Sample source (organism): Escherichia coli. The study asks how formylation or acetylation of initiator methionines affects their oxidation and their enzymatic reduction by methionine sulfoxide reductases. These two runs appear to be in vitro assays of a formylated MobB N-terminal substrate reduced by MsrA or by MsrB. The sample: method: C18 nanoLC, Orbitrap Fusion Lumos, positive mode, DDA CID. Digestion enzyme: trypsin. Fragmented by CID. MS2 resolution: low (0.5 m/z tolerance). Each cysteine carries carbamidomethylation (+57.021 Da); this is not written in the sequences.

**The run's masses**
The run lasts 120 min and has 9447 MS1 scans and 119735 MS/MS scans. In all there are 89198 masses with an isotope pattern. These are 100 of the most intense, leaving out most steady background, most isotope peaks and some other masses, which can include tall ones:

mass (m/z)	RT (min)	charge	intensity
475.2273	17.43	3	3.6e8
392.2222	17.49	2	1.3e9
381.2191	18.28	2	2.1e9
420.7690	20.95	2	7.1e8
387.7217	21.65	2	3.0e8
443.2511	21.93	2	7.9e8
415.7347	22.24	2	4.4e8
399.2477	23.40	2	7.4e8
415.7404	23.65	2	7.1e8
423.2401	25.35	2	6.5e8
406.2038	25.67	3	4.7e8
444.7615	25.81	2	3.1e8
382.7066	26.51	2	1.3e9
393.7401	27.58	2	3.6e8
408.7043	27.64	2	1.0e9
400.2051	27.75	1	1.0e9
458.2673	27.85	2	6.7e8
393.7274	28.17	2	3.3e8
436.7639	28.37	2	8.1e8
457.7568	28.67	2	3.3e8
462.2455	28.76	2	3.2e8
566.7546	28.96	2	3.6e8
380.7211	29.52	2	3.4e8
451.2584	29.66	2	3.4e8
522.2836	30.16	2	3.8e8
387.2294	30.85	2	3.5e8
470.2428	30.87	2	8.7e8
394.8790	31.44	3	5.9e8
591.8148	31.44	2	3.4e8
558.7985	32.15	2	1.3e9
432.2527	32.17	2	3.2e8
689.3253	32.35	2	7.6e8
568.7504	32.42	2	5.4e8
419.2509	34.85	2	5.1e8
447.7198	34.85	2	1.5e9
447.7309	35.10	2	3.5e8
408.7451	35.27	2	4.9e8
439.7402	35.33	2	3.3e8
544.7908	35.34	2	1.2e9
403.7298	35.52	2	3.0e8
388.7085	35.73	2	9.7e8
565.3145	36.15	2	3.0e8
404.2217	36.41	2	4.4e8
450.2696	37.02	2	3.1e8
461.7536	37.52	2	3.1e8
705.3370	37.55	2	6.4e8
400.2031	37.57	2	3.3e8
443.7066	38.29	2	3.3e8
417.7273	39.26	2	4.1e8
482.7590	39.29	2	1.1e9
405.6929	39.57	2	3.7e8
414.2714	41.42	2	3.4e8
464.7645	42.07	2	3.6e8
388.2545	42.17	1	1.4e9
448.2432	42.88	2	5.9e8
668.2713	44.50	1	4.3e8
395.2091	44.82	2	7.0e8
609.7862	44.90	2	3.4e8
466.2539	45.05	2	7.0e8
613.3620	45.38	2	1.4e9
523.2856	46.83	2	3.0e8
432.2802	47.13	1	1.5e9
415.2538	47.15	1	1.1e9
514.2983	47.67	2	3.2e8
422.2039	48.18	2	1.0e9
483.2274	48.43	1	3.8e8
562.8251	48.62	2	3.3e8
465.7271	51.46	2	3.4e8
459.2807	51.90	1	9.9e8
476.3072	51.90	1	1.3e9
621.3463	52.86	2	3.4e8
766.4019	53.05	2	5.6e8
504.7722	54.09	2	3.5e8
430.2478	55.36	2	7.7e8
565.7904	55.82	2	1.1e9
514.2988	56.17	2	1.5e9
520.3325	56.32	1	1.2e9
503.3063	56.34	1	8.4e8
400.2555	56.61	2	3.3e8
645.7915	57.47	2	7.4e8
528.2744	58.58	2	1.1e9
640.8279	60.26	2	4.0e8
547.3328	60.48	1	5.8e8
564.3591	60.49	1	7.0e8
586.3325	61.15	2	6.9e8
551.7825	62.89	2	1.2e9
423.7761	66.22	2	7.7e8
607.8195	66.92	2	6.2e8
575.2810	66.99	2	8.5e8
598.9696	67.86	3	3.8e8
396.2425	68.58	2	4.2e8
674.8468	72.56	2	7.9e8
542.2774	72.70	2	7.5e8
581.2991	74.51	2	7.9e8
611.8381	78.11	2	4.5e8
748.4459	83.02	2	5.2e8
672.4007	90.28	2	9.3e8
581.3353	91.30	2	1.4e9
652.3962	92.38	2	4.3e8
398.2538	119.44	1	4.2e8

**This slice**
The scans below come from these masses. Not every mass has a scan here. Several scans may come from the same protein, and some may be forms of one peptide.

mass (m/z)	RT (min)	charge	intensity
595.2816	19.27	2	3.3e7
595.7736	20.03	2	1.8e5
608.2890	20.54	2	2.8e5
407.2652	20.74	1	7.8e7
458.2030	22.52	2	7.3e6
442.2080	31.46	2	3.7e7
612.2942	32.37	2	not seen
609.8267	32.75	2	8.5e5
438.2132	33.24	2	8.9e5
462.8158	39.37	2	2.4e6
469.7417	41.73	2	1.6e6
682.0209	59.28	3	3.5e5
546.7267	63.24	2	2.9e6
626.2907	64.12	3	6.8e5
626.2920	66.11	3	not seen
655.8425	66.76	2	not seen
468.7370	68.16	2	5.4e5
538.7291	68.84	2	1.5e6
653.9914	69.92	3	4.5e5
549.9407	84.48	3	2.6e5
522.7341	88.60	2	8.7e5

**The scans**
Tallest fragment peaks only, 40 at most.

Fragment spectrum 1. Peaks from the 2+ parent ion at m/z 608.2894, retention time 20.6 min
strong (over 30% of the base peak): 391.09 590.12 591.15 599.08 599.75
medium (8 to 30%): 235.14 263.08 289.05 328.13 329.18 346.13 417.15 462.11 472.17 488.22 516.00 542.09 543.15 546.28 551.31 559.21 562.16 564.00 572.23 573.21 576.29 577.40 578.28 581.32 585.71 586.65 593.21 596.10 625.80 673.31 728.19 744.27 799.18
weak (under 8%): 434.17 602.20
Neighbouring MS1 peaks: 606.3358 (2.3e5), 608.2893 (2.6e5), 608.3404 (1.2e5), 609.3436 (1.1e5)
Suggested sequence: [+26.0157]-SATDAANAAQNR, 85%
Source protein: Outer membrane protein assembly factor BamC (bamC, P0A903)
What each peak is: 599.75 [precursor-H2O++], 543.15 [b6], 488.22 [y4], 673.31 [y6], 728.19 [b8], 744.27 [y7], 559.21 [y5], 417.15 [y3], 472.17 [b5], 289.05 [y2], 799.18 [b9]

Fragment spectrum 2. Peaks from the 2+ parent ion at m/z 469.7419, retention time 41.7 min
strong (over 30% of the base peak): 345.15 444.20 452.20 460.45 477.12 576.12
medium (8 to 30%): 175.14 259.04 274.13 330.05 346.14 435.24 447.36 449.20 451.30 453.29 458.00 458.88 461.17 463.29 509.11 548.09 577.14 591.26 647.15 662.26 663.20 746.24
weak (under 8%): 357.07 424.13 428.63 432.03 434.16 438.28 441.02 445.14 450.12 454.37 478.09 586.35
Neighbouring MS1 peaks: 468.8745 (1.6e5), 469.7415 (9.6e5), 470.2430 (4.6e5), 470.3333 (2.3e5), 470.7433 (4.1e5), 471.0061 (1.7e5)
Suggested sequence: EM[+15.9949]AFVAVR, 99%
Source protein: Peptidyl-lysine N-acetyltransferase PatZ (patZ, P76594)
What each peak is: 345.15 [y3], 576.12 [b5-H2O], 444.20 [y4], 460.45 [precursor-H2O++], 477.12 [b4-H2O], 330.05 [b3-H2O], 662.26 [y6], 647.15 [b6-H2O], 577.14 [b5-H2O iso1], 591.26 [y5], 746.24 [b7-H2O], 274.13 [y2], 175.14 [y1], 259.04 [b2-H2O], 663.20 [y6 iso1], 445.14 [y4 iso1], 478.09 [b4-H2O iso1]

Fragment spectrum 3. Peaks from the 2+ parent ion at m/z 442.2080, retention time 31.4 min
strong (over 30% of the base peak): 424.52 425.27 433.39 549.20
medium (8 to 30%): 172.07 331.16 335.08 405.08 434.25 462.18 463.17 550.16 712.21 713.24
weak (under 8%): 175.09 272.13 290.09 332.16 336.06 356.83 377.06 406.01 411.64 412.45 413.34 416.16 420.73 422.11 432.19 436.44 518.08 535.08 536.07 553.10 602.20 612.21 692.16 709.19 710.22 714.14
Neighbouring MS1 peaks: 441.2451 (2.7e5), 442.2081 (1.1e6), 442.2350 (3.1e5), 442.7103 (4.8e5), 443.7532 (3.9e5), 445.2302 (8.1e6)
Suggested sequence: GNYSMGVR, 99%
Source protein: Large ribosomal subunit protein uL5 (rplE, P62401)
What each peak is: 433.39 [precursor-H2O++], 549.20 [y5], 712.21 [y6], 331.16 [y3], 462.18 [y4], 335.08 [b3], 550.16 [y5 iso1], 713.24 [y6 iso1], 405.08 [b4-NH3], 172.07 [b2], 463.17 [y4 iso1], 422.11 [b4], 175.09 [y1], 553.10 [b5], 692.16 [b7-NH3], 709.19 [b7], 536.07 [b5-NH3], 535.08 [b5-H2O], 710.22 [b7 iso1]

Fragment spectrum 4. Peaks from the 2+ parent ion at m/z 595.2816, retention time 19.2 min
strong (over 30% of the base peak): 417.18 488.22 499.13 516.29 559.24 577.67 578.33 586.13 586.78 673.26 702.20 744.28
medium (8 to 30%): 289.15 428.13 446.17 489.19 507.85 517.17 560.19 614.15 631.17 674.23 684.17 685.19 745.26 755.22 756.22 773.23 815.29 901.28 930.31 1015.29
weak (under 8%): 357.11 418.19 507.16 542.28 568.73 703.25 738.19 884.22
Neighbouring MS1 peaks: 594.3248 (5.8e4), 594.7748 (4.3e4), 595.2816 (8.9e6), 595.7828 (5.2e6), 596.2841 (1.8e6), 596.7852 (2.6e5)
Against scan 1, this peptide measures about 26.02 Da lighter. The peaks in common include scan 1's y2, y3, y4, y5, y6 and y7. Moved by the same mass: that scan's b5 to 446.17, b6 to 517.17, b8 to 702.20, b9 to 773.23.
Suggested sequence: SATDAANAAQNR, 99%
Source protein: Outer membrane protein assembly factor BamC (bamC, P0A903)
What each peak is: 488.22 [y4], 673.26 [y6], 744.28 [y7], 417.18 [y3], 516.29 [y10++], 559.24 [y5], 586.13 [precursor-H2O++], 702.20 [b8], 499.13 [b6-H2O], 517.17 [b6], 289.15 [y2], 901.28 [b10], 685.19 [b8-NH3], 815.29 [y8], 773.23 [b9], 674.23 [y6 iso1], 756.22 [b9-NH3], 428.13 [b5-H2O], 446.17 [b5], 745.26 [y7 iso1], 614.15 [b7-NH3], 930.31 [y9], 684.17 [b8-H2O], 489.19 [y4 iso1], 755.22 [b9-H2O], 631.17 [b7], 1015.29 [b11], 560.19 [y5 iso1], 703.25 [b8 iso1], 507.16 [y10-H2O++], 357.11 [b4-H2O], 884.22 [b10-NH3], 542.28 [y5-NH3]

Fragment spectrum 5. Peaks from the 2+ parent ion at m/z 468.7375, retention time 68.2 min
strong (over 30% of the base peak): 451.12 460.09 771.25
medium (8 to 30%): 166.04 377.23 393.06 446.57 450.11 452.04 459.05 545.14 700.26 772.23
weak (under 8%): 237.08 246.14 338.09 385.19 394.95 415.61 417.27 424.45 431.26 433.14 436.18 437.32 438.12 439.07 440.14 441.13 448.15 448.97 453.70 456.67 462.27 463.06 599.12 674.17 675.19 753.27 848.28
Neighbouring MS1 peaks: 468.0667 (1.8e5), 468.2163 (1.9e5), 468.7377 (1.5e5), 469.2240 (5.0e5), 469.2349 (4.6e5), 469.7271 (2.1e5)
Suggested sequence: TPEGTITAF, 98%
Source protein: Peptidyl-lysine N-acetyltransferase PatZ (patZ, P76594)
What each peak is: 460.09 [precursor-H2O++], 451.12 [y4], 771.25 [b8], 452.04 [y4 iso1], 166.04 [y1], 700.26 [b7], 772.23 [b8 iso1], 433.14 [y4-H2O], 599.12 [b6], 753.27 [b8-H2O], 338.09 [y3], 237.08 [y2], 385.19 [b4]

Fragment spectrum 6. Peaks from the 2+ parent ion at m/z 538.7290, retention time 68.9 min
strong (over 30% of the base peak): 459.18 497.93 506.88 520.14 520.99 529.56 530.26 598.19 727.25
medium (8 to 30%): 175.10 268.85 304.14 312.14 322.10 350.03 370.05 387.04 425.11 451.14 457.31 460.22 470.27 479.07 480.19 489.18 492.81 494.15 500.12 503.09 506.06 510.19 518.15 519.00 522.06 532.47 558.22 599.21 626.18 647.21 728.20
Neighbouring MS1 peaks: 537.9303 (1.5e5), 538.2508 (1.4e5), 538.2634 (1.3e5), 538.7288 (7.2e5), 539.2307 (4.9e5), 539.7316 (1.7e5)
Suggested sequence: M[+15.9949]W[+15.9949]EFFER, 90%
Source protein: Large ribosomal subunit protein uL5 (rplE, P62401)
What each peak is: 529.56 [precursor-H2O++], 727.25 [y5], 598.19 [y4], 728.20 [y5 iso1], 350.03 [b2], 479.07 [b3], 451.14 [y3], 599.21 [y4 iso1], 322.10 [a2], 304.14 [y2], 175.10 [y1], 626.18 [b4], 480.19 [b3 iso1]

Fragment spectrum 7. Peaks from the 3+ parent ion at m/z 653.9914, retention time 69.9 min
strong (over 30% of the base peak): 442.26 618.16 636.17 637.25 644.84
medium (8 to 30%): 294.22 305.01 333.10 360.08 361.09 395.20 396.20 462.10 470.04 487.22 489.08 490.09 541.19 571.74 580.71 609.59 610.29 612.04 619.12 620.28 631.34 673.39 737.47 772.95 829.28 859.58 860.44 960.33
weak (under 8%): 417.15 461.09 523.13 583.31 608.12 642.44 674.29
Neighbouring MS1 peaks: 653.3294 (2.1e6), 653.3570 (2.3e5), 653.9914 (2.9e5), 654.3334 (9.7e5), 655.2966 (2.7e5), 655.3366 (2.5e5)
Suggested sequence: LLNTTAGM[+15.9949]DPAWDAAIQR, 90%
Source protein: Peptidyl-lysine N-acetyltransferase PatZ (patZ, P76594)
What each peak is: 442.26 [b4], 859.58 [y7], 673.39 [y6], 772.95 [b15++], 737.47 [b14++], 571.74 [y10++], 829.28 [b16++], 487.22 [y4], 860.44 [y7 iso1], 674.29 [y6 iso1]

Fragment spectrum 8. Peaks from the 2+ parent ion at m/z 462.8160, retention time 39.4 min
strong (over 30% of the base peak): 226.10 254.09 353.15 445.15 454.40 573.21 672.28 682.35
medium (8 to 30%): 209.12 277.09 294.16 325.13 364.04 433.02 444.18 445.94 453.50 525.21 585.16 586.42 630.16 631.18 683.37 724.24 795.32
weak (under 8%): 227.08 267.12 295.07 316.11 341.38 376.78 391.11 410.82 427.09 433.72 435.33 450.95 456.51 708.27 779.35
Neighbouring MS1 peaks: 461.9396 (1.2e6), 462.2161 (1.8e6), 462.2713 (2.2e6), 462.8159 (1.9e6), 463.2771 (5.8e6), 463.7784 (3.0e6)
Suggested sequence: no confident match

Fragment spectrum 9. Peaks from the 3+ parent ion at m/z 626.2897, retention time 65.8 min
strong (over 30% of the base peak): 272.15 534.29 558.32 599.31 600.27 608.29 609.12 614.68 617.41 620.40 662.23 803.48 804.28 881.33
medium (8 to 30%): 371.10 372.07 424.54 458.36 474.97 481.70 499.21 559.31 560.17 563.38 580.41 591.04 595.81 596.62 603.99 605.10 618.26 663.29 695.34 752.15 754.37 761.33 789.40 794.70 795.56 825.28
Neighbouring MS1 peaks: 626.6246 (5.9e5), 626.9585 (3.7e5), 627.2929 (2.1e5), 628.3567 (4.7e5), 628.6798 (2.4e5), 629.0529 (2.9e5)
Suggested sequence: LM[+15.9949]TEFNYNSVM[+31.9898]QVPR, 90%
Source protein: Large ribosomal subunit protein uL5 (rplE, P62401)
What each peak is: 803.48 [b13++], 608.29 [b10++], 272.15 [y2], 599.31 [b10-H2O++], 662.23 [y5], 481.70 [y8++], 563.38 [y9++], 499.21 [y4], 663.29 [y5 iso1], 761.33 [y6], 752.15 [b6], 424.54 [y7++], 371.10 [y3], 458.36 [b7++]

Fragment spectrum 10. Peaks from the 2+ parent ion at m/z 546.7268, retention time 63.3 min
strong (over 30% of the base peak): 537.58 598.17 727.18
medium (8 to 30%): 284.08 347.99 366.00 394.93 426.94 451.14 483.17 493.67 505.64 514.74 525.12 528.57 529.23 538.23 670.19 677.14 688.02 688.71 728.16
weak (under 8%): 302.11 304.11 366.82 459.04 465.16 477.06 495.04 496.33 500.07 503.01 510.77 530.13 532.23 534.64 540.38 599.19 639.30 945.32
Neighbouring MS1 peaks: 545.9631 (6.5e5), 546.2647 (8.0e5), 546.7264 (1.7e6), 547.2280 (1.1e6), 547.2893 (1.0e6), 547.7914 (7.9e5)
Against scan 6, the neutral mass is about 16.00 Da heavier. The peaks in common include that scan's y2, y3, y4 and y5. Shifted by that mass: that scan's b2 to 366.00, b3 to 495.04.
Suggested sequence: M[+15.9949]W[+31.9898]EFFER, 90%
Source protein: Large ribosomal subunit protein uL5 (rplE, P62401)
What each peak is: 727.18 [y5], 537.58 [precursor-H2O++], 598.17 [y4], 366.00 [b2], 728.16 [y5 iso1], 347.99 [b2-H2O], 451.14 [y3], 304.11 [y2], 495.04 [b3], 477.06 [b3-H2O], 599.19 [y4 iso1], 366.82 [b2 iso1], 945.32 [y6]

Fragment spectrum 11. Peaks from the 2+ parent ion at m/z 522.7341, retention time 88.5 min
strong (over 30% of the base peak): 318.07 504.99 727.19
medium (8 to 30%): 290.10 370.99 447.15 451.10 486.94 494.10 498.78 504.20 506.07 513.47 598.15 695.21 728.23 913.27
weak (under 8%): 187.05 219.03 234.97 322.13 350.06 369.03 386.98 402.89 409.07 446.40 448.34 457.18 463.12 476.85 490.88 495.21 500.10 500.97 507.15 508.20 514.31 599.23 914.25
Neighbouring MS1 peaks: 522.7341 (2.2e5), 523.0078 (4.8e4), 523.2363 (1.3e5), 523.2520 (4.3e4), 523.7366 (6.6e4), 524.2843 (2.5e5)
Compared with scan 6, the neutral mass is about 31.99 Da lighter. The peaks in common include that scan's y3, y4 and y5. Moved by the same mass: that scan's b2 to 318.07, b3 to 447.15.
Suggested sequence: MWEFFER, 95%
Source protein: Large ribosomal subunit protein uL5 (rplE, P62401)
What each peak is: 727.19 [y5], 318.07 [b2], 728.23 [y5 iso1], 513.47 [precursor-H2O++], 598.15 [y4], 913.27 [y6], 290.10 [a2], 447.15 [b3], 451.10 [y3], 457.18 [y6++], 914.25 [y6 iso1], 599.23 [y4 iso1], 448.34 [b3 iso1]

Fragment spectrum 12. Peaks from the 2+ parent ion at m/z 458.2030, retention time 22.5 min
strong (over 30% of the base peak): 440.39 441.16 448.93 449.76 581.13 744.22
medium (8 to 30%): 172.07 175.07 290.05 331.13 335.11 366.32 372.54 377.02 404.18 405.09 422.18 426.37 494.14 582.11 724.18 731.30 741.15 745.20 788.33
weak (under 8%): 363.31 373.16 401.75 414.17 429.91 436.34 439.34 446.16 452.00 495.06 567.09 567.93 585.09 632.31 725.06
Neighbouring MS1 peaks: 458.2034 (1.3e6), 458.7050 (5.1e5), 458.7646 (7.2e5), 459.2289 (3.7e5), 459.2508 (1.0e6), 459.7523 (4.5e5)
Relative to scan 3, this peptide measures about 31.99 Da heavier. Recurring here: that scan's b2, b3, b4, y1 and y3. Shifted by that mass: that scan's b5 to 585.09, b7 to 741.15, y4 to 494.14, y5 to 581.13, y6 to 744.22.
Suggested sequence: GNYSM[+31.9898]GVR, 90%
Source protein: Large ribosomal subunit protein uL5 (rplE, P62401)
What each peak is: 448.93 [precursor-H2O++], 581.13 [y5], 744.22 [y6], 372.54 [y6++], 724.18 [b7-NH3], 331.13 [y3], 494.14 [y4], 335.11 [b3], 175.07 [y1], 172.07 [b2], 745.20 [y6 iso1], 422.18 [b4], 582.11 [y5 iso1], 405.09 [b4-NH3], 741.15 [b7], 404.18 [b4-H2O], 585.09 [b5], 725.06 [b7-NH3 iso1], 567.09 [b5-H2O], 495.06 [y4 iso1]

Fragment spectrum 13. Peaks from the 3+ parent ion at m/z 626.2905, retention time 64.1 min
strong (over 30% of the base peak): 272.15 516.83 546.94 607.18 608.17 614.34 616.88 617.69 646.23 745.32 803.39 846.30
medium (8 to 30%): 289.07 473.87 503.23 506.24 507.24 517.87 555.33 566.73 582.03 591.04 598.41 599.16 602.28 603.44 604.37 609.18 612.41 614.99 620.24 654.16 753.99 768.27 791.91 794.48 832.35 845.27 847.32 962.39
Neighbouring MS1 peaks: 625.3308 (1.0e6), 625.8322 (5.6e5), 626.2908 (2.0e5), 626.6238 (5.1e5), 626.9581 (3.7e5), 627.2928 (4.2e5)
Suggested sequence: LM[+31.9898]TEFNYNSVM[+15.9949]QVPR, 85%
Source protein: Large ribosomal subunit protein uL5 (rplE, P62401)
What each peak is: 803.39 [b13++], 607.18 [b10-H2O++], 646.23 [y5], 272.15 [y2], 745.32 [y6], 566.73 [b9++], 555.33 [y9++], 473.87 [y8++], 794.48 [b13-H2O++], 753.99 [b12++], 768.27 [b6], 603.44 [y10-H2O++], 620.24 [precursor-H2O+++], 612.41 [y10++], 832.35 [y7], 654.16 [b5]

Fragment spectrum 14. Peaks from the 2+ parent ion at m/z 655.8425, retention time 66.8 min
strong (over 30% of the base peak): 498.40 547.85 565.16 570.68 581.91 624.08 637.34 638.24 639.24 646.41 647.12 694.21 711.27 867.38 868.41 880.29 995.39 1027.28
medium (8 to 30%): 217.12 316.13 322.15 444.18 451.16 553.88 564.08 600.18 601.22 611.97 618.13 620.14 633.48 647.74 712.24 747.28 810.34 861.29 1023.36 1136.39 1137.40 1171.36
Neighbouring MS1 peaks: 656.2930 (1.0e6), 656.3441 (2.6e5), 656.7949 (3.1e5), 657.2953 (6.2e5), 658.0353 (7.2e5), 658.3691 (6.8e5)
Suggested sequence: SEVQGVM[+15.9949]LYLR, 99%
Source protein: Peptidyl-lysine N-acetyltransferase PatZ (patZ, P76594)
What each peak is: 867.38 [y7], 547.85 [y9++], 646.41 [precursor-H2O++], 711.27 [y5], 995.39 [y8], 498.40 [y8++], 868.41 [y7 iso1], 647.74 [precursor-NH3++], 451.16 [y3], 1023.36 [b9], 600.18 [b6], 747.28 [b7], 1136.39 [b10], 444.18 [b4], 810.34 [y6], 712.24 [y5 iso1], 316.13 [b3], 217.12 [b2], 1137.40 [b10 iso1]

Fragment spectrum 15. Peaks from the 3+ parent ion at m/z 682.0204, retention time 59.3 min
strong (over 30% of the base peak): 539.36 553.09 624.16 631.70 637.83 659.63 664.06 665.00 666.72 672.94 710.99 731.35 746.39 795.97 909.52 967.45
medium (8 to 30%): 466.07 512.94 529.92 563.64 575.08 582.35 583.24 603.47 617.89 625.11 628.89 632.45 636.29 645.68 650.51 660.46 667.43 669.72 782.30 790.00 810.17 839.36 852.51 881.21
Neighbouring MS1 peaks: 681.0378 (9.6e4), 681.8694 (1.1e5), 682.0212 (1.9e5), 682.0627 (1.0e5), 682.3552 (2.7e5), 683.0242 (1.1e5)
Suggested sequence: LLNLEQAGKPVADAASM[+31.9898]QR, 85%
Source protein: Outer membrane protein assembly factor BamC (bamC, P0A903)
What each peak is: 539.36 [y10++], 909.52 [y17++], 967.45 [b9], 710.99 [b14++], 553.09 [y4], 795.97 [y15++], 731.35 [y14++], 746.39 [b15++], 631.70 [y12++], 624.16 [y5], 810.17 [y7], 790.00 [b16++], 881.21 [y8], 583.24 [b5], 782.30 [b7], 617.89 [b12++], 582.35 [b11++], 852.51 [y16++], 667.43 [y13++], 603.47 [y11++], 466.07 [y3], 625.11 [y5 iso1], 839.36 [b8]

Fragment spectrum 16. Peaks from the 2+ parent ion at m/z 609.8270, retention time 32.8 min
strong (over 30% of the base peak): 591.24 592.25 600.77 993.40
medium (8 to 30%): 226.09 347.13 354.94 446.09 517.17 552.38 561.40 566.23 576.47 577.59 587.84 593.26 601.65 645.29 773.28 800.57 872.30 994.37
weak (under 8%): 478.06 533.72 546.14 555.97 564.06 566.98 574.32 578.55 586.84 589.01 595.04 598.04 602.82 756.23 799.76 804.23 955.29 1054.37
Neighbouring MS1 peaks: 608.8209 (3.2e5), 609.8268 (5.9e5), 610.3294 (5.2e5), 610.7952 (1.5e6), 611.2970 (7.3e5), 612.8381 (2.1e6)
Suggested sequence: PQGYQQAVTVK, 99%
Source protein: Outer membrane protein assembly factor BamC (bamC, P0A903)
What each peak is: 600.77 [precursor-H2O++], 993.40 [y9], 994.37 [y9 iso1], 552.38 [y10-H2O++], 773.28 [b7 or y7], 872.30 [b8], 517.17 [y5], 226.09 [b2], 347.13 [y3], 446.09 [b4], 645.29 [y6], 561.40 [y10++], 955.29 [b9-H2O], 574.32 [b5], 546.14 [a5], 1054.37 [b10-H2O]

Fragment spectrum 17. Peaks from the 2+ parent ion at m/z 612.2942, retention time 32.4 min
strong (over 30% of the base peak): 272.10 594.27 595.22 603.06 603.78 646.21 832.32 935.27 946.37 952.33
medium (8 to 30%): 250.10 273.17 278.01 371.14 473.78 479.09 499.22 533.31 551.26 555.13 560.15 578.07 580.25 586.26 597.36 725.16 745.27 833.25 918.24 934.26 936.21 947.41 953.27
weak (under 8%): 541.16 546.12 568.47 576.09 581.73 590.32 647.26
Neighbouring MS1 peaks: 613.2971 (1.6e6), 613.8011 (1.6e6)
Relative to scan 9, this peptide measures about 653.27 Da lighter. Recurring here: that scan's y2, y3 and y4.
Suggested sequence: NYNSVM[+15.9949]QVPR, 99%
Source protein: Large ribosomal subunit protein uL5 (rplE, P62401)
What each peak is: 946.37 [y8], 272.10 [y2], 952.33 [b8], 935.27 [b8-NH3], 646.21 [y5], 832.32 [y7], 603.06 [precursor-H2O++], 947.41 [y8 iso1], 250.10 [a2], 560.15 [b5-H2O], 278.01 [b2], 745.27 [y6], 473.78 [y8++], 499.22 [y4], 578.07 [b5], 953.27 [b8 iso1], 936.21 [b8-NH3 iso1], 479.09 [b4], 555.13 [y9++], 371.14 [y3], 725.16 [b6], 934.26 [b8-H2O], 833.25 [y7 iso1], 647.26 [y5 iso1], 546.12 [y9-H2O++]

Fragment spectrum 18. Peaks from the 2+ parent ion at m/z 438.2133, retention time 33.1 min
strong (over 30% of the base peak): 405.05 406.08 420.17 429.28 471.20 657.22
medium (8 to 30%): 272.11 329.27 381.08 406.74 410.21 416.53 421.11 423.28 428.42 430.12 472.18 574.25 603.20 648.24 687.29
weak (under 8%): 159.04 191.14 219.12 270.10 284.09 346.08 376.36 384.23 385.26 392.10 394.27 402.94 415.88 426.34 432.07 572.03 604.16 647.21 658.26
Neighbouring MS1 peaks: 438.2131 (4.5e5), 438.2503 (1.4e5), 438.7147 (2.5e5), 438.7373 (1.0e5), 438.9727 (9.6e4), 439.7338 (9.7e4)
Suggested sequence: M[+15.9949]AWPQAR, 75%
Source protein: Peptidyl-lysine N-acetyltransferase PatZ (patZ, P76594), if the peptide is right
What each peak is: 471.20 [y4], 429.28 [precursor-H2O++], 405.05 [b3], 657.22 [y5], 472.18 [y4 iso1], 329.27 [y5++], 219.12 [b2], 658.26 [y5 iso1], 159.04 [Imm-W], 191.14 [a2]

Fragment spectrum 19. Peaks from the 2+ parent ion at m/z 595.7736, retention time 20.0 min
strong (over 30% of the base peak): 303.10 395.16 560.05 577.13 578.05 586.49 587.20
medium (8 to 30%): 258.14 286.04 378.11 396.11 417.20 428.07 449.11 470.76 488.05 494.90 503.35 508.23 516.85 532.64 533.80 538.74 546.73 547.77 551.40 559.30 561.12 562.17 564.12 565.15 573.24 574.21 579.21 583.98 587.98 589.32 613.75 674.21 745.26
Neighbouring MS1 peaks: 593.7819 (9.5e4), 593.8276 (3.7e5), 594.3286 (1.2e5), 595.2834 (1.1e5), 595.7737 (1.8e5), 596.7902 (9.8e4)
Relative to scan 4, the neutral mass is about 0.98 Da heavier. The peaks in common include that scan's y3, y4 and y5.
Suggested sequence: SATDAAN[+0.9840]AAQNR, 70%
Source protein: Outer membrane protein assembly factor BamC (bamC, P0A903), if the peptide is right
What each peak is: 586.49 [precursor-H2O++], 674.21 [y6], 559.30 [y5], 745.26 [y7], 488.05 [y4], 417.20 [y3], 428.07 [b5-H2O]

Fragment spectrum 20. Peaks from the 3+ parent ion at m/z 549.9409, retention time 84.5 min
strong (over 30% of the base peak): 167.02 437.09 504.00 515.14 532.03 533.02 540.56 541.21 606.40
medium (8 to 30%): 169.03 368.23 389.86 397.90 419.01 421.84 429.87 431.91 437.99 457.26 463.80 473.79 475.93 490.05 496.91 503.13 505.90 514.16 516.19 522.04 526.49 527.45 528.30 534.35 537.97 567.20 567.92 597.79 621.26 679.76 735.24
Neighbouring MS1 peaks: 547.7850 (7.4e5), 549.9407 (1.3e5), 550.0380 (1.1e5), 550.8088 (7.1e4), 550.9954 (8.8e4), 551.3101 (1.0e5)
Suggested sequence: TANEVQQAANAIFDR, 90%
Source protein: Peptidyl-lysine N-acetyltransferase PatZ (patZ, P76594)
What each peak is: 437.09 [y3], 606.40 [b12++], 515.14 [b5], 514.16 [b10++], 421.84 [b8++], 457.26 [b9++], 735.24 [y6], 567.20 [y10++], 368.23 [y6++], 437.99 [y3 iso1], 503.13 [y9++], 621.26 [y5], 679.76 [b13++]

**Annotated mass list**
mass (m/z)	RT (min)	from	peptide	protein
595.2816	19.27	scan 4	SATDAANAAQNR	bamC
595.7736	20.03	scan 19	SATDAAN[+0.9840]AAQNR (uncertain)	bamC, if the peptide is right
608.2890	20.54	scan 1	[+26.0157]-SATDAANAAQNR	bamC
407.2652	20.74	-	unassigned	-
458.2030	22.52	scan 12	GNYSM[+31.9898]GVR	rplE
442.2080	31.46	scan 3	GNYSMGVR	rplE
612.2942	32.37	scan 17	NYNSVM[+15.9949]QVPR	rplE
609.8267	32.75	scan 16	PQGYQQAVTVK	bamC
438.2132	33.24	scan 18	M[+15.9949]AWPQAR (uncertain)	patZ, if the peptide is right
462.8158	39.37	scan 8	unassigned	-
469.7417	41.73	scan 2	EM[+15.9949]AFVAVR	patZ
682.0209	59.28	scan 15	LLNLEQAGKPVADAASM[+31.9898]QR	bamC
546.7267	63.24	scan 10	M[+15.9949]W[+31.9898]EFFER	rplE
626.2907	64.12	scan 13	LM[+31.9898]TEFNYNSVM[+15.9949]QVPR	rplE
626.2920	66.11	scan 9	LM[+15.9949]TEFNYNSVM[+31.9898]QVPR	rplE
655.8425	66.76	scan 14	SEVQGVM[+15.9949]LYLR	patZ
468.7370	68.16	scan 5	TPEGTITAF	patZ
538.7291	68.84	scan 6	M[+15.9949]W[+15.9949]EFFER	rplE
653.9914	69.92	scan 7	LLNTTAGM[+15.9949]DPAWDAAIQR	patZ
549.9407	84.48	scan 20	TANEVQQAANAIFDR	patZ
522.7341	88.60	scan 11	MWEFFER	rplE

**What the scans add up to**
- Scans 1, 4, 15 and 16: 3 peptides of Outer membrane protein assembly factor BamC (bamC, P0A903). These scans cover residues 167-196 and 212-223 of its 344 residues. Scan 19 may belong here too.
- Scans 2, 5, 7, 14 and 20: 5 peptides of Peptidyl-lysine N-acetyltransferase PatZ (patZ, P76594). These scans cover residues 244-261, 428-436, 533-558 and 778-785 of its 886 residues. Scan 18 may belong here too.
- Scans 3, 6, 9, 10, 11, 12, 13 and 17: 4 peptides of Large ribosomal subunit protein uL5 (rplE, P62401). These scans cover residues 16-30, 96-102 and 126-133 of its 179 residues.